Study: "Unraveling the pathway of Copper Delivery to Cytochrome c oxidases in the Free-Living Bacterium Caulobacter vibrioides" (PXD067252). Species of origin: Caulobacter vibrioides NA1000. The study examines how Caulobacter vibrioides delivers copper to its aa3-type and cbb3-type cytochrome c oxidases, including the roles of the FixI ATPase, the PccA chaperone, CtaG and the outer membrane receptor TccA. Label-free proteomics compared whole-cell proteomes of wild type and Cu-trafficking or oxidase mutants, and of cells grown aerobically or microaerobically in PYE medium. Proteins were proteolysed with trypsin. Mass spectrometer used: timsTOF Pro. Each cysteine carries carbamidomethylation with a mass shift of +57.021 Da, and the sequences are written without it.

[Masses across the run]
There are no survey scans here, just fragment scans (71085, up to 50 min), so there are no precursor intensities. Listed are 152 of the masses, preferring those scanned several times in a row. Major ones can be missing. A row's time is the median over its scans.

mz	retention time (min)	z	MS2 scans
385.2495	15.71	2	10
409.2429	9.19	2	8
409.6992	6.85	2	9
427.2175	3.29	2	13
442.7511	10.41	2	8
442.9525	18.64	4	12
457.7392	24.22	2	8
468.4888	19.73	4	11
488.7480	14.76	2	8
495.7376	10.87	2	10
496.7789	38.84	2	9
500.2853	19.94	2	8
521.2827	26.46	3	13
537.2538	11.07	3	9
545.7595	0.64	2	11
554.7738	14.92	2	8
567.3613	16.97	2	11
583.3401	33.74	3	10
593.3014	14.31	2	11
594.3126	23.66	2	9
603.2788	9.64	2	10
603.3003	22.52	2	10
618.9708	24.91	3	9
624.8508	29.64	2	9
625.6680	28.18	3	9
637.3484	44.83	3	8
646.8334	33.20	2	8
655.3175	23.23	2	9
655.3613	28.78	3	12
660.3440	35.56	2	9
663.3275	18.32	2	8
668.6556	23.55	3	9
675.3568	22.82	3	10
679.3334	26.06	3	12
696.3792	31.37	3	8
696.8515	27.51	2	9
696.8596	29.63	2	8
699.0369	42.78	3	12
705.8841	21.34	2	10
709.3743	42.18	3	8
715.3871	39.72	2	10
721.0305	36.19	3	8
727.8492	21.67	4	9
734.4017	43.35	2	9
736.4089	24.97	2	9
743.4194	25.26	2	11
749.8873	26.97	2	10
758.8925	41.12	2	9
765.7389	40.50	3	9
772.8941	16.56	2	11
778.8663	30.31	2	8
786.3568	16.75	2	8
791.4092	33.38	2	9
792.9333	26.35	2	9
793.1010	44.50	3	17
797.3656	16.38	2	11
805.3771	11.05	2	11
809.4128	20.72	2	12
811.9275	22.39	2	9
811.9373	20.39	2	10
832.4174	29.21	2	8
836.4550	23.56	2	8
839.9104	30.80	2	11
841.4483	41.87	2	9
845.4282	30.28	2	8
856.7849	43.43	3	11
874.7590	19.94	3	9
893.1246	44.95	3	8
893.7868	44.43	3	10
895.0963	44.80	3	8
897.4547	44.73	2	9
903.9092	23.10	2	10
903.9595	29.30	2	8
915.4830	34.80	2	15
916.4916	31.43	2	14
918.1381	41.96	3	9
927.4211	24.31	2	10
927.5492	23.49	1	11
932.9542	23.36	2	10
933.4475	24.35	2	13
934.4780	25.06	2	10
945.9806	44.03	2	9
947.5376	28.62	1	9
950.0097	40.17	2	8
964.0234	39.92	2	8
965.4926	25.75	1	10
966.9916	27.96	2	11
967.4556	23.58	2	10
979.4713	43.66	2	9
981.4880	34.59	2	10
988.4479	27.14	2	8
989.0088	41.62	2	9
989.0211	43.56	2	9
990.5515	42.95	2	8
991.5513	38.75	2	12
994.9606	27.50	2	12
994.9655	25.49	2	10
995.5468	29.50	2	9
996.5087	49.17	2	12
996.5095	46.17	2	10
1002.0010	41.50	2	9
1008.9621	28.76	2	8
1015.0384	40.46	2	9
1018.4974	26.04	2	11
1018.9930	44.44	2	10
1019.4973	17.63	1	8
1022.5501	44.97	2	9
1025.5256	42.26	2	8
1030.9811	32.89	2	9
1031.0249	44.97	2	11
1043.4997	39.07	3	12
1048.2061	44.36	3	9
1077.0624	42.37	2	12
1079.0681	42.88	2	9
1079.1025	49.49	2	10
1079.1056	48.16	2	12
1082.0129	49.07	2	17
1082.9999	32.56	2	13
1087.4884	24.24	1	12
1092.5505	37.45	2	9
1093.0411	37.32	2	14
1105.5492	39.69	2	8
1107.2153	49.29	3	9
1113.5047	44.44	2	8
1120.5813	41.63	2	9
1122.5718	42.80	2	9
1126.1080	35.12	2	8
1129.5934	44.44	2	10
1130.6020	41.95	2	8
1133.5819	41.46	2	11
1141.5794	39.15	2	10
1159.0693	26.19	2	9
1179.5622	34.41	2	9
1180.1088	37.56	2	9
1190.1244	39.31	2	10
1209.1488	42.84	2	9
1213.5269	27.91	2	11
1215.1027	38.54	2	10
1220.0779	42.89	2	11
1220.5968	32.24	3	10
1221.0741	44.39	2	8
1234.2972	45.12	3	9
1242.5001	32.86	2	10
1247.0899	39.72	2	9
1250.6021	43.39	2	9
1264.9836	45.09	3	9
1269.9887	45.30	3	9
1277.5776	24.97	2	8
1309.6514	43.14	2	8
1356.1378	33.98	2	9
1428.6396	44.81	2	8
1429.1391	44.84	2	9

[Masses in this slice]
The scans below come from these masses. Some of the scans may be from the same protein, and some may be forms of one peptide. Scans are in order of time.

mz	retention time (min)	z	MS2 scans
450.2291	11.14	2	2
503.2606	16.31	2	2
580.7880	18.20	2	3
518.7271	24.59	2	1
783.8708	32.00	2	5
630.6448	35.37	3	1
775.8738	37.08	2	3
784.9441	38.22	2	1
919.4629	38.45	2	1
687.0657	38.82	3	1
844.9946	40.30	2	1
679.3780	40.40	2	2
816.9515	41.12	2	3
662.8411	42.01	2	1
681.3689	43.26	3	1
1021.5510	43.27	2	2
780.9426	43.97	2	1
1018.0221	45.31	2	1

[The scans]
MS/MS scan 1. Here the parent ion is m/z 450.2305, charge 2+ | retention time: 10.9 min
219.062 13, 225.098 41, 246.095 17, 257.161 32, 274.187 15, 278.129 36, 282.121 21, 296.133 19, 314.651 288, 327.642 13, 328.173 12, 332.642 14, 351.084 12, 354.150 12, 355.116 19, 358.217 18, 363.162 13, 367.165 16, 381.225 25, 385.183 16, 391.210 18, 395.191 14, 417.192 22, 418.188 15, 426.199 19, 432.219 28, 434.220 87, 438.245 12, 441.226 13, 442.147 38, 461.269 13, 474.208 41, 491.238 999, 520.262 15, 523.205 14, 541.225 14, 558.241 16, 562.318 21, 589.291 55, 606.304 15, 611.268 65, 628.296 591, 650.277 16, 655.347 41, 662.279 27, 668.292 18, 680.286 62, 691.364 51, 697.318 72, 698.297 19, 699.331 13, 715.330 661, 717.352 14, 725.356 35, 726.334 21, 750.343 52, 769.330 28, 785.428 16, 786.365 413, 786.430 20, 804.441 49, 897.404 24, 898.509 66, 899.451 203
Marked peaks: 225.098 = int. SH, 257.161 = y2-NH3, 274.187 = y2, 282.121 = int. SHG, 296.133 = int. ASH, 314.651 = y5++, 355.116 = int. HGC, 391.210 = b4-H2O, 417.192 = y3-NH3, 434.220 = y3, 441.226 = precursor-H2O++, 442.147 = int. SHGC, 474.208 = y4-NH3, 491.238 = y4, 611.268 = y5-NH3, 628.296 = y5, 697.318 = y6-H2O, 698.297 = y6-NH3, 715.330 = y6, 786.365 = y7, 899.451 = precursor
Interpretation: LASHGCVR
Confidence: 0.99

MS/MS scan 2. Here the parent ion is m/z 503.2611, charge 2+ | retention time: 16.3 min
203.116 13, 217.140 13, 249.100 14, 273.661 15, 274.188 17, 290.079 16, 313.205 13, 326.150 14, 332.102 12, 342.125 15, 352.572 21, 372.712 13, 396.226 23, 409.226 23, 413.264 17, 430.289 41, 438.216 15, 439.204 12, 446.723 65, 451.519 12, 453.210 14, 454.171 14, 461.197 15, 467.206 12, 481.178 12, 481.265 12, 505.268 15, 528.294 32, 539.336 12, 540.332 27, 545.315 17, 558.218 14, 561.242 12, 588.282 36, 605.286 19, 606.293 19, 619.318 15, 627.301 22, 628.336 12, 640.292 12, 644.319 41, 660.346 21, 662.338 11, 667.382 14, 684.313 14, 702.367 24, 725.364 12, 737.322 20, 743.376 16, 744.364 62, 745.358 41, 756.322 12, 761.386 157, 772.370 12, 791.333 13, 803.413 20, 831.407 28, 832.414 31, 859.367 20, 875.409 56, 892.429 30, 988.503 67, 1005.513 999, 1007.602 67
Marked peaks: 217.140 = a2, 413.264 = y3-NH3, 430.289 = y3, 446.723 = y7++, 461.197 = b4, 528.294 = y4-NH3, 545.315 = y4, 558.218 = b5-H2O, 660.346 = y5, 743.376 = y6-H2O, 744.364 = y6-NH3, 761.386 = y6, 803.413 = a7, 831.407 = b7, 875.409 = y7-NH3, 892.429 = y7, 1005.513 = precursor
Interpretation: IMTDDVRR
Confidence: 0.99

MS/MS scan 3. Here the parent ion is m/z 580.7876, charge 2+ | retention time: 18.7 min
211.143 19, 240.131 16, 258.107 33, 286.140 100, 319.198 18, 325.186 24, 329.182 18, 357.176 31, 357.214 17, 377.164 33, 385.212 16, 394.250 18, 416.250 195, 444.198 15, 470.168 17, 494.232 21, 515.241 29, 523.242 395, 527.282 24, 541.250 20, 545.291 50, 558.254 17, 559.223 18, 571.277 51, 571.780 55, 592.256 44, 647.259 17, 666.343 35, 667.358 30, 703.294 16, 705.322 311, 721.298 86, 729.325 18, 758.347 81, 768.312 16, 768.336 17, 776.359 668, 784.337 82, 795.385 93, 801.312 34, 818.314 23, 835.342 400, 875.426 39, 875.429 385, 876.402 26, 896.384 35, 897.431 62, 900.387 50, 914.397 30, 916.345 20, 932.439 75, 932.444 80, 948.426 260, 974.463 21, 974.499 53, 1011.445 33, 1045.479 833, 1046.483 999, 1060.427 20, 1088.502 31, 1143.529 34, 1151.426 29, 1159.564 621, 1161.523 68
Marked peaks: 286.140 = b3, 319.198 = y3, 357.214 = a4, 385.212 = b4, 416.250 = y4, 527.282 = y5-H2O, 545.291 = y5, 571.780 = precursor-H2O++, 705.322 = y6, 758.347 = y7-H2O, 776.359 = y7, 875.429 = y8, 974.499 = y9
Interpretation: GEVVACEPTAK
Confidence: 0.99
Apparently also in the isolation window: IPLNESQDDK [z=2] - 211.143 = b2, 377.164 = y3, 592.256 = y5, 721.298 = y6, 835.342 = y7, 897.431 = b8, 948.426 = y8, 1045.479 = y9

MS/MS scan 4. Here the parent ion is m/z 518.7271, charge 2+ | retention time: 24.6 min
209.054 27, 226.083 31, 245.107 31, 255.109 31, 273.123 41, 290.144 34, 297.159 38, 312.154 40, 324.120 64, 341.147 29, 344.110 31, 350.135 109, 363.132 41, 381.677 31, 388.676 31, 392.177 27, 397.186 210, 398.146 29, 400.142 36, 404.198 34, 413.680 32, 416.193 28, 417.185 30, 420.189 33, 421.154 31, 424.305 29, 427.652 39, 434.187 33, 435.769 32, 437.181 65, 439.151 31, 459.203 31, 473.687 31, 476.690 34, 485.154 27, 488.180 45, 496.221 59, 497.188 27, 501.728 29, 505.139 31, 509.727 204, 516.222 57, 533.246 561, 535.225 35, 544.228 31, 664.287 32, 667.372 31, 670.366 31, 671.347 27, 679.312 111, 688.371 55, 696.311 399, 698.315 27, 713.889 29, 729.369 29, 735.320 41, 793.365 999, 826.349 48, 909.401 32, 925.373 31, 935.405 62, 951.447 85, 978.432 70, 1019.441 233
Marked peaks: 226.083 = b2-H2O, 273.123 = y2-NH3, 290.144 = y2, 324.120 = b3-NH3, 341.147 = b3, 388.676 = y6-NH3++, 397.186 = y6++, 459.203 = y3-NH3, 509.727 = precursor-H2O++, 516.222 = y4-NH3, 533.246 = y4, 696.311 = y5, 793.365 = y6
Interpretation: QDPYGWDR
Confidence: 0.99

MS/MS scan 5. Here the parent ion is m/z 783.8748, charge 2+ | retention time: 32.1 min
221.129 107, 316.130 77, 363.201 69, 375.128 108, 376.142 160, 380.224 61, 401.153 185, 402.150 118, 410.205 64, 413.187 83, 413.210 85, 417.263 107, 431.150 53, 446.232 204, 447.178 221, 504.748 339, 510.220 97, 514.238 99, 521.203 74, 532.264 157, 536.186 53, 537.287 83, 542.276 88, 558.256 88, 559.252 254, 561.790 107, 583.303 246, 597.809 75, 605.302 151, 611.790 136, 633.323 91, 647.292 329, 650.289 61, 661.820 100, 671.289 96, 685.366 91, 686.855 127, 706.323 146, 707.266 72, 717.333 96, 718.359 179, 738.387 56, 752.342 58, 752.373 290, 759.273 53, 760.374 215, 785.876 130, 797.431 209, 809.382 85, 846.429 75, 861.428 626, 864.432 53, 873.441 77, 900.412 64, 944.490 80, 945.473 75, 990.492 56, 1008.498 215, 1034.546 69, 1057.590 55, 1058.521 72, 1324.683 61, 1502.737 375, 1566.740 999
Marked peaks: 363.201 = y3, 375.128 = b3, 446.232 = y4-CH4SO, 504.748 = y8++, 559.252 = b5, 647.292 = y5, 706.323 = b6, 718.359 = y12++, 760.374 = y6, 797.431 = y7-CH4SO, 861.428 = y7, 944.490 = y8-CH4SO, 990.492 = y8-H2O, 1008.498 = y8, 1566.740 = precursor
Interpretation: MNEALFTIHM[+15.9949]TSR
Confidence: 0.99

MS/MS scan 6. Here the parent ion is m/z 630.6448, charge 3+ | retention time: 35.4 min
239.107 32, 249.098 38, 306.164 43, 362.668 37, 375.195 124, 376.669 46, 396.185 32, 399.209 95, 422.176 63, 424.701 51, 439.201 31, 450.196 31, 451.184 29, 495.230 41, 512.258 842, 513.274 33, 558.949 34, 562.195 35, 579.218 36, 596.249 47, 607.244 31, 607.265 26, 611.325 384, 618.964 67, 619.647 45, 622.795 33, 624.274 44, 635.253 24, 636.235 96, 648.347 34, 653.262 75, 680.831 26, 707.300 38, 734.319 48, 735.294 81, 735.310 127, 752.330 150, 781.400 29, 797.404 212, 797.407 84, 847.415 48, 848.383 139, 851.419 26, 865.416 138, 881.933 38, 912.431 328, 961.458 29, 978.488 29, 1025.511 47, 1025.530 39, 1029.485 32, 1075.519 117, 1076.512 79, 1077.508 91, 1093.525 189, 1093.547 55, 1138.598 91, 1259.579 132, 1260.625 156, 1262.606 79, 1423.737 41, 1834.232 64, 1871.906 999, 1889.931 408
Marked peaks: 306.164 = y5++, 375.195 = y3, 376.669 = b7++, 399.209 = y6++, 424.701 = b8-NH3++, 495.230 = y4-NH3, 512.258 = y4, 558.949 = y14+++, 579.218 = b5-NH3, 596.249 = b5, 611.325 = y5, 635.253 = b6-H2O, 636.235 = b6-NH3, 653.262 = b6, 680.831 = b12-H2O++, 734.319 = b7-H2O, 735.310 = b7-NH3, 752.330 = b7, 797.404 = y6, 847.415 = b8-H2O, 848.383 = b8-NH3, 865.416 = b8, 912.431 = y7, 978.488 = b9, 1025.511 = y8, 1075.519 = b10-H2O, 1076.512 = b10-NH3, 1077.508 = b10-NH3 isotope, 1093.525 = b10, 1138.598 = y9, 1423.737 = y12, 1889.931 = precursor
Interpretation: QSNHEGVLIDWVHEAR
Confidence: 0.99

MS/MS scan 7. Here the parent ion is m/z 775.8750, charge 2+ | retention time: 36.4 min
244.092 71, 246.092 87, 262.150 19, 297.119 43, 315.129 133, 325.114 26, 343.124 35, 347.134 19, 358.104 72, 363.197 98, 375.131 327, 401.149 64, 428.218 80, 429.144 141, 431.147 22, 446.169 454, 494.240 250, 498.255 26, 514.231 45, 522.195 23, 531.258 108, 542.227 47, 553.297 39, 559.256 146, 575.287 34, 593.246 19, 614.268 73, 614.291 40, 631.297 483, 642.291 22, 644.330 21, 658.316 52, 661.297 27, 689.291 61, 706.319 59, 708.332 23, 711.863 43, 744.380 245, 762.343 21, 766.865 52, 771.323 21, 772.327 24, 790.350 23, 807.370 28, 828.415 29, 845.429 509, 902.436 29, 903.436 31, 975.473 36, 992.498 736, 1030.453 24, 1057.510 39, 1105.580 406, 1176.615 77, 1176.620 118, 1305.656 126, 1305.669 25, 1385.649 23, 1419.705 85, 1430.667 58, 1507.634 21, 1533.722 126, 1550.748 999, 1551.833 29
Compared with scan 5, this peptide measures about 16.00 Da lighter. Shared peaks include scan 5's b3, b5, b6 and y3. Moved by the same mass: that scan's y5 to 631.297, y6 to 744.380, y7 to 845.429, y8 to 992.498.
Marked peaks: 244.092 = int. NE, 246.092 = b2, 262.150 = y2, 297.119 = int. NEA-H2O, 315.129 = int. NEA, 347.134 = a3, 358.104 = b3-NH3, 363.197 = y3, 375.131 = b3, 429.144 = b4-NH3, 446.169 = b4, 494.240 = y4, 531.258 = a5, 542.227 = b5-NH3, 553.297 = y9++, 559.256 = b5, 614.268 = y5-NH3, 631.297 = y5, 644.330 = y11-H2O++, 689.291 = b6-NH3, 706.319 = b6, 744.380 = y6, 766.865 = precursor-H2O++, 790.350 = b7-NH3, 807.370 = b7, 845.429 = y7, 902.436 = b8-H2O, 903.436 = b8-NH3, 975.473 = y8-NH3, 992.498 = y8, 1057.510 = b9, 1105.580 = y9, 1176.620 = y10, 1305.656 = y11, 1419.705 = y12, 1550.748 = precursor
Interpretation: MNEALFTIHMTSR
Confidence: 0.99

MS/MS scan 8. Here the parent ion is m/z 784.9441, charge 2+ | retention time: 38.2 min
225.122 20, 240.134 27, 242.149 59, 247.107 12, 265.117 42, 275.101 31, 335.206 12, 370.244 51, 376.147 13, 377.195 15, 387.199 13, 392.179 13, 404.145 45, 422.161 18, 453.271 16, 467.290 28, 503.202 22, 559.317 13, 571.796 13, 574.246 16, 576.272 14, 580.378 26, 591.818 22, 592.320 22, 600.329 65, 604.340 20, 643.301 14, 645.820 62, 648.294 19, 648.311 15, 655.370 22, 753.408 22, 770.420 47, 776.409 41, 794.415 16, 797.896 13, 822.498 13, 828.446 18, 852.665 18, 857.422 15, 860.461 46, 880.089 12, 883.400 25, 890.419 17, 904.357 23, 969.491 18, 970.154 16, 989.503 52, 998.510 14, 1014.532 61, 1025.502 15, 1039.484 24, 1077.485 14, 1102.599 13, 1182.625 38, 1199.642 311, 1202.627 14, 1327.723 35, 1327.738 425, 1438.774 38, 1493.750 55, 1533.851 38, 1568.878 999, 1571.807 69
Marked peaks: 225.122 = b2-NH3, 242.149 = b2, 370.244 = b3, 453.271 = int. PIEL, 467.290 = b4, 580.378 = b5, 591.818 = y10-NH3++, 592.320 = y10-NH3++ isotope, 600.329 = y10++, 648.311 = y5, 655.370 = y11-H2O++, 822.498 = b7, 860.461 = y7, 989.503 = y8, 1102.599 = y9, 1182.625 = y10-NH3, 1199.642 = y10, 1327.738 = y11, 1438.774 = y12-NH3, 1568.878 = precursor
Interpretation: LQKPIELVNEVMR
Confidence: 0.99

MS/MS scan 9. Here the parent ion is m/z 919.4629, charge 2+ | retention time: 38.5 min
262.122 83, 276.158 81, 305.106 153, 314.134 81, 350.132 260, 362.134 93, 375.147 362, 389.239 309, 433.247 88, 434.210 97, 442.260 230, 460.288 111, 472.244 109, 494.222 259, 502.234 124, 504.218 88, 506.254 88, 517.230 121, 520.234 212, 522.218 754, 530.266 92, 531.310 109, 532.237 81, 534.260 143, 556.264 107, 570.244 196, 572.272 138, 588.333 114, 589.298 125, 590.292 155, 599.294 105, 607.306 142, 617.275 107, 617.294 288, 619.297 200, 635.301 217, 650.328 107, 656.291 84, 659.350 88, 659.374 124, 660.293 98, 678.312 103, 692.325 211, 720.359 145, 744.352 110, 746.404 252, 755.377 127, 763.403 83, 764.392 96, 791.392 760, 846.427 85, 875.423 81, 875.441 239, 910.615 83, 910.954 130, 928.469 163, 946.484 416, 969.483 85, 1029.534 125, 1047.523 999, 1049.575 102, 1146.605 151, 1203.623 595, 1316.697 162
Marked peaks: 276.158 = y2, 350.132 = int. SDF, 375.147 = b4, 389.239 = y3, 442.260 = y4-H2O, 494.222 = a5, 522.218 = b5, 531.310 = y5, 588.333 = y6, 607.306 = a6, 617.294 = b6-H2O, 635.301 = b6, 659.374 = y7, 692.325 = b7, 746.404 = y8, 763.403 = a8, 791.392 = b8, 875.423 = y18-NH3++, 875.441 = y9, 910.954 = precursor-NH3++, 928.469 = y10-H2O, 946.484 = y10, 1029.534 = y11-H2O, 1047.523 = y11, 1146.605 = y12, 1203.623 = y13, 1316.697 = y14
Interpretation: ATSDFLGVTAESAGAAIEK
Confidence: 0.99

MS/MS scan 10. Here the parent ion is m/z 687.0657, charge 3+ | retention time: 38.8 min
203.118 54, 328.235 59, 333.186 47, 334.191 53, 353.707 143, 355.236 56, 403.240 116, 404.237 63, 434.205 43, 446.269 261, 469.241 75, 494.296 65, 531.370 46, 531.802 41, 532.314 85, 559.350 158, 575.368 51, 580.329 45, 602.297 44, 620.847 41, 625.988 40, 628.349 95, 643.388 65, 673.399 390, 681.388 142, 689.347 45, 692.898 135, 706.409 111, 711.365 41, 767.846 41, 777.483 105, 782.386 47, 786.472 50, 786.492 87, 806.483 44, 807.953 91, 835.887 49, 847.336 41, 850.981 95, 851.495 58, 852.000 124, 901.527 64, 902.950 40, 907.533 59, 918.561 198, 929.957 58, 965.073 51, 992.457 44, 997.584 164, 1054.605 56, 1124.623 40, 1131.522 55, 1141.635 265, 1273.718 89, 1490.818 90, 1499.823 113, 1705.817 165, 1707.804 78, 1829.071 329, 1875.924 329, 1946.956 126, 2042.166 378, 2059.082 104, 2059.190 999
Marked peaks: 203.118 = a2, 333.186 = y3, 353.707 = b6++, 403.240 = b7++, 446.269 = y4, 494.296 = b9-H2O++, 531.802 = b10++, 559.350 = y5, 580.329 = b11++, 628.349 = b12-H2O++, 643.388 = y18+++, 673.399 = y6, 681.388 = precursor-NH3+++, 706.409 = b6, 786.492 = y7, 850.981 = y16++, 901.527 = b8-NH3, 918.561 = b8, 997.584 = y9, 1054.605 = y10, 1124.623 = y11-NH3, 1141.635 = y11, 1273.718 = b12, 1490.818 = y14, 1829.071 = y17, 2059.190 = precursor
Interpretation: MVKPIHVLSGPNLNLLGTR
Confidence: 0.99
Apparently also in the isolation window: IAAVLQGQHDNYDIDLFK [z=3] - 355.236 = b4, 1705.817 = y14, 1875.924 = y16, 1946.956 = y17

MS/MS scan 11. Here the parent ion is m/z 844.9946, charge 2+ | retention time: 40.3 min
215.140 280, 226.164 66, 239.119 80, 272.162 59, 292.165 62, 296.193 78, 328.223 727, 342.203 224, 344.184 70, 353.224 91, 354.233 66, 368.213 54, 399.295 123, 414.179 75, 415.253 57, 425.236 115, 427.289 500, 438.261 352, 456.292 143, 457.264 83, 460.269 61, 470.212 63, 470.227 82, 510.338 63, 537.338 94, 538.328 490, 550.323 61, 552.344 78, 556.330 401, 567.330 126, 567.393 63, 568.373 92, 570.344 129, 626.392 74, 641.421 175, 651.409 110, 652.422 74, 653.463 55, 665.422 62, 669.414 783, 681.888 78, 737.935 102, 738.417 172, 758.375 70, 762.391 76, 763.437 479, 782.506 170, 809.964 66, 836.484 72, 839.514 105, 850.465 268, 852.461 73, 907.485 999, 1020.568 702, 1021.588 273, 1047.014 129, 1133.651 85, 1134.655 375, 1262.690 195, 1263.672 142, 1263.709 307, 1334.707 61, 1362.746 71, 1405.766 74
Marked peaks: 215.140 = b2, 292.165 = int. YK, 328.223 = b3, 342.203 = int. LVE, 399.295 = a4, 427.289 = b4, 537.338 = y4, 538.328 = b5-H2O, 556.330 = b5, 567.330 = y10++, 641.421 = a6, 651.409 = b6-H2O, 669.414 = b6, 737.935 = y13++, 763.437 = y6, 782.506 = b7, 836.484 = precursor-NH3++, 839.514 = b8, 850.465 = y7, 907.485 = y8, 1020.568 = y9, 1133.651 = y10, 1134.655 = b11-H2O, 1262.690 = y11
Interpretation: TLLVEIIGSPEVYKK
Confidence: 0.99

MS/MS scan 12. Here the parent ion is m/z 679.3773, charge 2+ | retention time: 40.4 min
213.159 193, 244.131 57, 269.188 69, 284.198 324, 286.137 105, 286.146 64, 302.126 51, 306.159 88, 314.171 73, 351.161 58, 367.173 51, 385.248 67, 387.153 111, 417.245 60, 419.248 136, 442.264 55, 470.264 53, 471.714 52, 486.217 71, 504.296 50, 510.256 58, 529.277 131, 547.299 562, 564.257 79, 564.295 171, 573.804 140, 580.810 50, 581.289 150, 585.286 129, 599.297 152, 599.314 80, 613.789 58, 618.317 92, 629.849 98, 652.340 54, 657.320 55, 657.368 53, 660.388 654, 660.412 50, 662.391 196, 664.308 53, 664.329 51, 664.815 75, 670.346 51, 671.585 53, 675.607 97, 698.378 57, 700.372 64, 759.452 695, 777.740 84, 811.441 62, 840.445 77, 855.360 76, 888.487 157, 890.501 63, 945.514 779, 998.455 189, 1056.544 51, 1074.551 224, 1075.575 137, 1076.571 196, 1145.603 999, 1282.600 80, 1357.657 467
Marked peaks: 213.159 = b2, 284.198 = b3, 286.137 = int. GEV, 306.159 = y2, 314.171 = int. IAE, 387.153 = int. AEGE, 419.248 = y3, 442.264 = a5, 470.264 = b5, 529.277 = y9-NH3++, 547.299 = y4, 564.295 = y10-H2O++, 581.289 = b6-H2O, 599.297 = b6, 629.849 = y11++, 660.388 = y5, 698.378 = b7, 759.452 = y6, 811.441 = b8, 888.487 = y7, 945.514 = y8, 1056.544 = y9-H2O, 1074.551 = y9, 1145.603 = y10
Interpretation: VIAEGEVLQLMR
Confidence: 0.99

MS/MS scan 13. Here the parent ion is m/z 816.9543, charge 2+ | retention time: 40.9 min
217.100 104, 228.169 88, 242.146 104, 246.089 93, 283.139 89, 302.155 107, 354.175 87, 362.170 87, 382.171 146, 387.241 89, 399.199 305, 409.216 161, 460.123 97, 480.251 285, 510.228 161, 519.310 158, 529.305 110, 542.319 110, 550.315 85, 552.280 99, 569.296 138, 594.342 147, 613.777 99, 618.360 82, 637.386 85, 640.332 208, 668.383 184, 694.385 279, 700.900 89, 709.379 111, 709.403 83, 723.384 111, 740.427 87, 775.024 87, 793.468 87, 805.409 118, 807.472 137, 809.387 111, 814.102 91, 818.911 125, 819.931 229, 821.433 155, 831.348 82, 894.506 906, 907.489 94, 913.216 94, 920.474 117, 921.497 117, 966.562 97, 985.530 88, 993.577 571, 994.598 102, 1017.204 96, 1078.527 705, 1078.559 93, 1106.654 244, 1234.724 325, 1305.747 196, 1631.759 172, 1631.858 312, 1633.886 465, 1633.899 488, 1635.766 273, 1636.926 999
Marked peaks: 382.171 = b5-NH3, 399.199 = b5, 409.216 = y3, 480.251 = y4, 510.228 = b6-NH3, 640.332 = b7, 694.385 = y6, 807.472 = y7, 894.506 = y8, 921.497 = b10-H2O, 993.577 = y9, 1106.654 = y10, 1234.724 = y11, 1305.747 = y12
Interpretation: AAGQAQLVSLTLAYAR
Confidence: 0.99

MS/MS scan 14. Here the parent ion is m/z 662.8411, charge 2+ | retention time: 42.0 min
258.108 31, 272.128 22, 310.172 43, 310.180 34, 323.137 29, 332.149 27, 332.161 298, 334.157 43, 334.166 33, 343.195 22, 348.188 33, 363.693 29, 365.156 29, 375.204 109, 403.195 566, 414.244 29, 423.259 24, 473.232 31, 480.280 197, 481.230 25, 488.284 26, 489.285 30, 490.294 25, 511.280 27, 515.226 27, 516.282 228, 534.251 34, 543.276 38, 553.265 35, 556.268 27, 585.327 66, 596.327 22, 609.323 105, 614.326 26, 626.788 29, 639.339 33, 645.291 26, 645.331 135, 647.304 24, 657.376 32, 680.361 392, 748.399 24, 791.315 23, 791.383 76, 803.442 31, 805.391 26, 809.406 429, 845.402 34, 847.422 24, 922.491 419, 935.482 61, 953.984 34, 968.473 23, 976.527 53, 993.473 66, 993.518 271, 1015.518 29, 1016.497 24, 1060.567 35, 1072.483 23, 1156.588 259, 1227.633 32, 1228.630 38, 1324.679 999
Marked peaks: 258.108 = int. AEG, 310.180 = y2, 332.161 = b3, 375.204 = a4, 403.195 = b4, 423.259 = y3, 480.280 = y4, 488.284 = a5, 516.282 = b5, 609.323 = y5, 614.326 = y11++, 645.331 = b6, 680.361 = y6, 791.383 = y7-H2O, 809.406 = y7, 845.402 = b8, 922.491 = y8, 993.518 = y9, 1015.518 = b10, 1156.588 = y10, 1227.633 = y11, 1228.630 = y11 isotope, 1324.679 = precursor
Interpretation: PAYAIEAEGLYK
Confidence: 0.99

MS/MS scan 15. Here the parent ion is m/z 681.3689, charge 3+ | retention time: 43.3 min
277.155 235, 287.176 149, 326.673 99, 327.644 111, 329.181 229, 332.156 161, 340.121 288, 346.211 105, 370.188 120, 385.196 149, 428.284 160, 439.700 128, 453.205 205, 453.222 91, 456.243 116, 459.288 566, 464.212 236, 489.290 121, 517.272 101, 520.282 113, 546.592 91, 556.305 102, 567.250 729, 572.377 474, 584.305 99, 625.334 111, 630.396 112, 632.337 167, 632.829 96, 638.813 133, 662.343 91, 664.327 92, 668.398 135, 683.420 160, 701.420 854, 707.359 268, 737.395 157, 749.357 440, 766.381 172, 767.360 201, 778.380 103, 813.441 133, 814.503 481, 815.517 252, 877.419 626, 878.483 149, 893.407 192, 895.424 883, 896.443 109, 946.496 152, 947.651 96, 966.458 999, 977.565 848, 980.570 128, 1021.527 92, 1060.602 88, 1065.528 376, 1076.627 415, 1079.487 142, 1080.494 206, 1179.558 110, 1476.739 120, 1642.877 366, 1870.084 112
Marked peaks: 277.155 = int. YL, 329.181 = y3-NH3, 332.156 = b6-NH3++, 340.121 = b3, 346.211 = y3, 439.700 = b8-NH3++, 453.205 = b4, 456.243 = int. DLNL, 459.288 = y4, 489.290 = y8++, 567.250 = b5, 572.377 = y5, 662.343 = b12-H2O++, 683.420 = y6-H2O, 701.420 = y6, 749.357 = b7-H2O, 767.360 = b7, 814.503 = y7, 877.419 = b8-H2O, 895.424 = b8, 966.458 = b9, 977.565 = y8, 1065.528 = b10, 1076.627 = y9
Interpretation: SHDLNLSQAVYLEIIQAK
Confidence: 0.99

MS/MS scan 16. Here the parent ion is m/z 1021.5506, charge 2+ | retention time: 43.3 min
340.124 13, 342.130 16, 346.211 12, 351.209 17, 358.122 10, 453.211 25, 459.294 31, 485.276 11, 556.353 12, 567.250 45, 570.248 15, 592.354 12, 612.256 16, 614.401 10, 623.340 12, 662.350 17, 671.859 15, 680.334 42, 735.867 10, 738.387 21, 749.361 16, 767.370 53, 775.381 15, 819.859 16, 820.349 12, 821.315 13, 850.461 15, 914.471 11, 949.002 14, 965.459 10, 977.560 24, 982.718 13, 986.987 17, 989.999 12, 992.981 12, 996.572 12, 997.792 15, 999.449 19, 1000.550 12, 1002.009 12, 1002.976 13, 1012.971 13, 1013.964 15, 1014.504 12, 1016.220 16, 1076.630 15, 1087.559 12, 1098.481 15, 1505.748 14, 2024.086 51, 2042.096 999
Same neutral mass as scan 15, in a different charge state and at about the same time. The peaks in common include scan 15's b3, b4, b5, b7, y3, y4, y8 and y9.
Marked peaks: 340.124 = b3, 346.211 = y3, 453.211 = b4, 459.294 = y4, 567.250 = b5, 662.350 = b12-H2O++, 680.334 = b6, 735.867 = b13++, 749.361 = b7-H2O, 767.370 = b7, 977.560 = y8, 1076.630 = y9, 2042.096 = precursor
Interpretation: SHDLNLSQAVYLEIIQAK
Confidence: 0.99

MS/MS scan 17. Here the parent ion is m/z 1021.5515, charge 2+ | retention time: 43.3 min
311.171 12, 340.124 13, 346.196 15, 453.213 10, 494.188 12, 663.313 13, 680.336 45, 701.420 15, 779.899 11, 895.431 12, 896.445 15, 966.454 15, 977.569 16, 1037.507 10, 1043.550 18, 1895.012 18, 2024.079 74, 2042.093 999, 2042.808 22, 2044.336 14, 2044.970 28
Same precursor as scan 16 and at about the same time. The peaks in common include that scan's b3, b4, b6 and y8.
Marked peaks: 340.124 = b3, 453.213 = b4, 663.313 = b6-NH3, 680.336 = b6, 701.420 = y6, 895.431 = b8, 966.454 = b9, 977.569 = y8, 2042.093 = precursor
Interpretation: SHDLNLSQAVYLEIIQAK
Confidence: 0.90

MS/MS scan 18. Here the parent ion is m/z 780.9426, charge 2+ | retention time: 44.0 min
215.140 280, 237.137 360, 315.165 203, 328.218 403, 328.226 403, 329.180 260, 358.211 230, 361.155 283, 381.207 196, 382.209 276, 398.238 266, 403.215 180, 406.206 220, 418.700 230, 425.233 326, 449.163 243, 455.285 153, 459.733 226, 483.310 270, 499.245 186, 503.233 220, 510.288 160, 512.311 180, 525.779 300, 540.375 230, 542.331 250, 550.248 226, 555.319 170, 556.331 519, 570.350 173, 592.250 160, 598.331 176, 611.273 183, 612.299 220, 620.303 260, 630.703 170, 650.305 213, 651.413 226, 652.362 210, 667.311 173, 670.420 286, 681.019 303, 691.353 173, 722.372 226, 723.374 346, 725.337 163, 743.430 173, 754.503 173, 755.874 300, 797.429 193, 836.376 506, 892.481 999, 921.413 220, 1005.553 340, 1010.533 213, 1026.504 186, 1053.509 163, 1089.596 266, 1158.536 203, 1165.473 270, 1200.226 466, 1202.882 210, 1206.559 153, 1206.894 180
Relative to scan 11, this peptide measures about 128.10 Da lighter. Recurring here: scan 11's b2, b3 and b5. Shifted by that mass: that scan's y7 to 722.372 (y6 here), y9 to 892.481 (y8 here), y10 to 1005.553 (y9 here).
Marked peaks: 215.140 = b2, 328.226 = b3, 556.331 = b5, 651.413 = b6-H2O, 722.372 = y6, 892.481 = y8, 1005.553 = y9
Interpretation: TLLVEIIGSPEVYK
Confidence: 0.90

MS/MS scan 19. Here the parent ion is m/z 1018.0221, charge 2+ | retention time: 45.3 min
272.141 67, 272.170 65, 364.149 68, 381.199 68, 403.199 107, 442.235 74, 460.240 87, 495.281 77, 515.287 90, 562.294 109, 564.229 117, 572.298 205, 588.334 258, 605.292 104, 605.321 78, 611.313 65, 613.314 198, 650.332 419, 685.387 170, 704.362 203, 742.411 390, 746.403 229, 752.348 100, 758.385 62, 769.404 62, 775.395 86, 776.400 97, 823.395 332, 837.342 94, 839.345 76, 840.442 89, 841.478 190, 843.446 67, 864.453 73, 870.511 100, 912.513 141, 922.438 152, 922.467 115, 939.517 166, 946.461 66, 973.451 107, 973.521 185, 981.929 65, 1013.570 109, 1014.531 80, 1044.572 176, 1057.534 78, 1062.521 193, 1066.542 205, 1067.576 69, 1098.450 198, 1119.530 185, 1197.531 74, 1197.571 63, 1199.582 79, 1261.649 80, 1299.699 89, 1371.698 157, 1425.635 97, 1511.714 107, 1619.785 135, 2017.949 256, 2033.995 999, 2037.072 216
Marked peaks: 562.294 = b5, 588.334 = y6, 704.362 = b7, 746.403 = y8, 775.395 = b8, 973.451 = b10-H2O, 973.521 = y11, 1044.572 = y12, 1062.521 = b11, 1119.530 = b12
Interpretation: TAELFAAASEAGAVSAGVDVAK
Confidence: 0.90

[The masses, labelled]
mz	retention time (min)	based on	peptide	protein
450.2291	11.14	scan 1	LASHGCVR	ldtD
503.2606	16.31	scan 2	IMTDDVRR	Ferritin-like superfamily protein (A0A0H3CDI1)
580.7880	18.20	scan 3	GEVVACEPTAK	ABC transporter ATP-binding protein (A0A0H3C4N4)
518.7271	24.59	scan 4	QDPYGWDR	ldtD
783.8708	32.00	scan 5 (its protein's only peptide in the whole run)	MNEALFTIHM[+15.9949]TSR	Transmembrane protein (A0A0H3C3W3) (rests on one peptide)
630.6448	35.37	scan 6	QSNHEGVLIDWVHEAR	aroQ
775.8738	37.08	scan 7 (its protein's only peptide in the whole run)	MNEALFTIHMTSR	Transmembrane protein (A0A0H3C3W3) (rests on one peptide)
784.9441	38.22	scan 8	LQKPIELVNEVMR	ldtD
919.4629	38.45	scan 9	ATSDFLGVTAESAGAAIEK	eipA
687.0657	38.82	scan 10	MVKPIHVLSGPNLNLLGTR	aroQ
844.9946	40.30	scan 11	TLLVEIIGSPEVYKK	Ferritin-like superfamily protein (A0A0H3CDI1)
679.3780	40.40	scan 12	VIAEGEVLQLMR	Octaprenyl diphosphate synthase (A0A0H3C986)
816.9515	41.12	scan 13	AAGQAQLVSLTLAYAR	ldtD
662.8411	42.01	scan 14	PAYAIEAEGLYK	ABC transporter ATP-binding protein (A0A0H3C4N4)
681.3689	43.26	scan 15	SHDLNLSQAVYLEIIQAK	Octaprenyl diphosphate synthase (A0A0H3C986)
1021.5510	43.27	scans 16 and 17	SHDLNLSQAVYLEIIQAK	Octaprenyl diphosphate synthase (A0A0H3C986)
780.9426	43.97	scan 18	TLLVEIIGSPEVYK	Ferritin-like superfamily protein (A0A0H3CDI1)
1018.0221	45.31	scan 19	TAELFAAASEAGAVSAGVDVAK	Octaprenyl diphosphate synthase (A0A0H3C986)

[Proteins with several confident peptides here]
- Scans 1, 4, 8 and 13: 4 peptides of L,D-transpeptidase LdtD (ldtD, A0A0H3C6Z6). These scans cover residues 103-118, 417-437 and 486-493 of its 502 residues.
- Scans 2, 11 and 18: 3 peptides of Ferritin-like superfamily protein (CCNA_03593, A0A0H3CDI1). These scans cover residues 169-183 and 290-297 of its 375 residues.
- Scans 3 and 14: 2 peptides of ABC transporter ATP-binding protein (CCNA_00188, A0A0H3C4N4). These scans cover residues 4-15 and 218-228 of its 320 residues.
- Scans 6 and 10: 2 peptides of 3-dehydroquinate dehydratase (aroQ, B8GWN2). These scans cover residues 1-19 and 51-66 of its 146 residues.
- Scans 12, 15, 16, 17 and 19: 3 peptides of Octaprenyl diphosphate synthase (CCNA_02198, A0A0H3C986). These scans cover residues 153-204 of its 336 residues.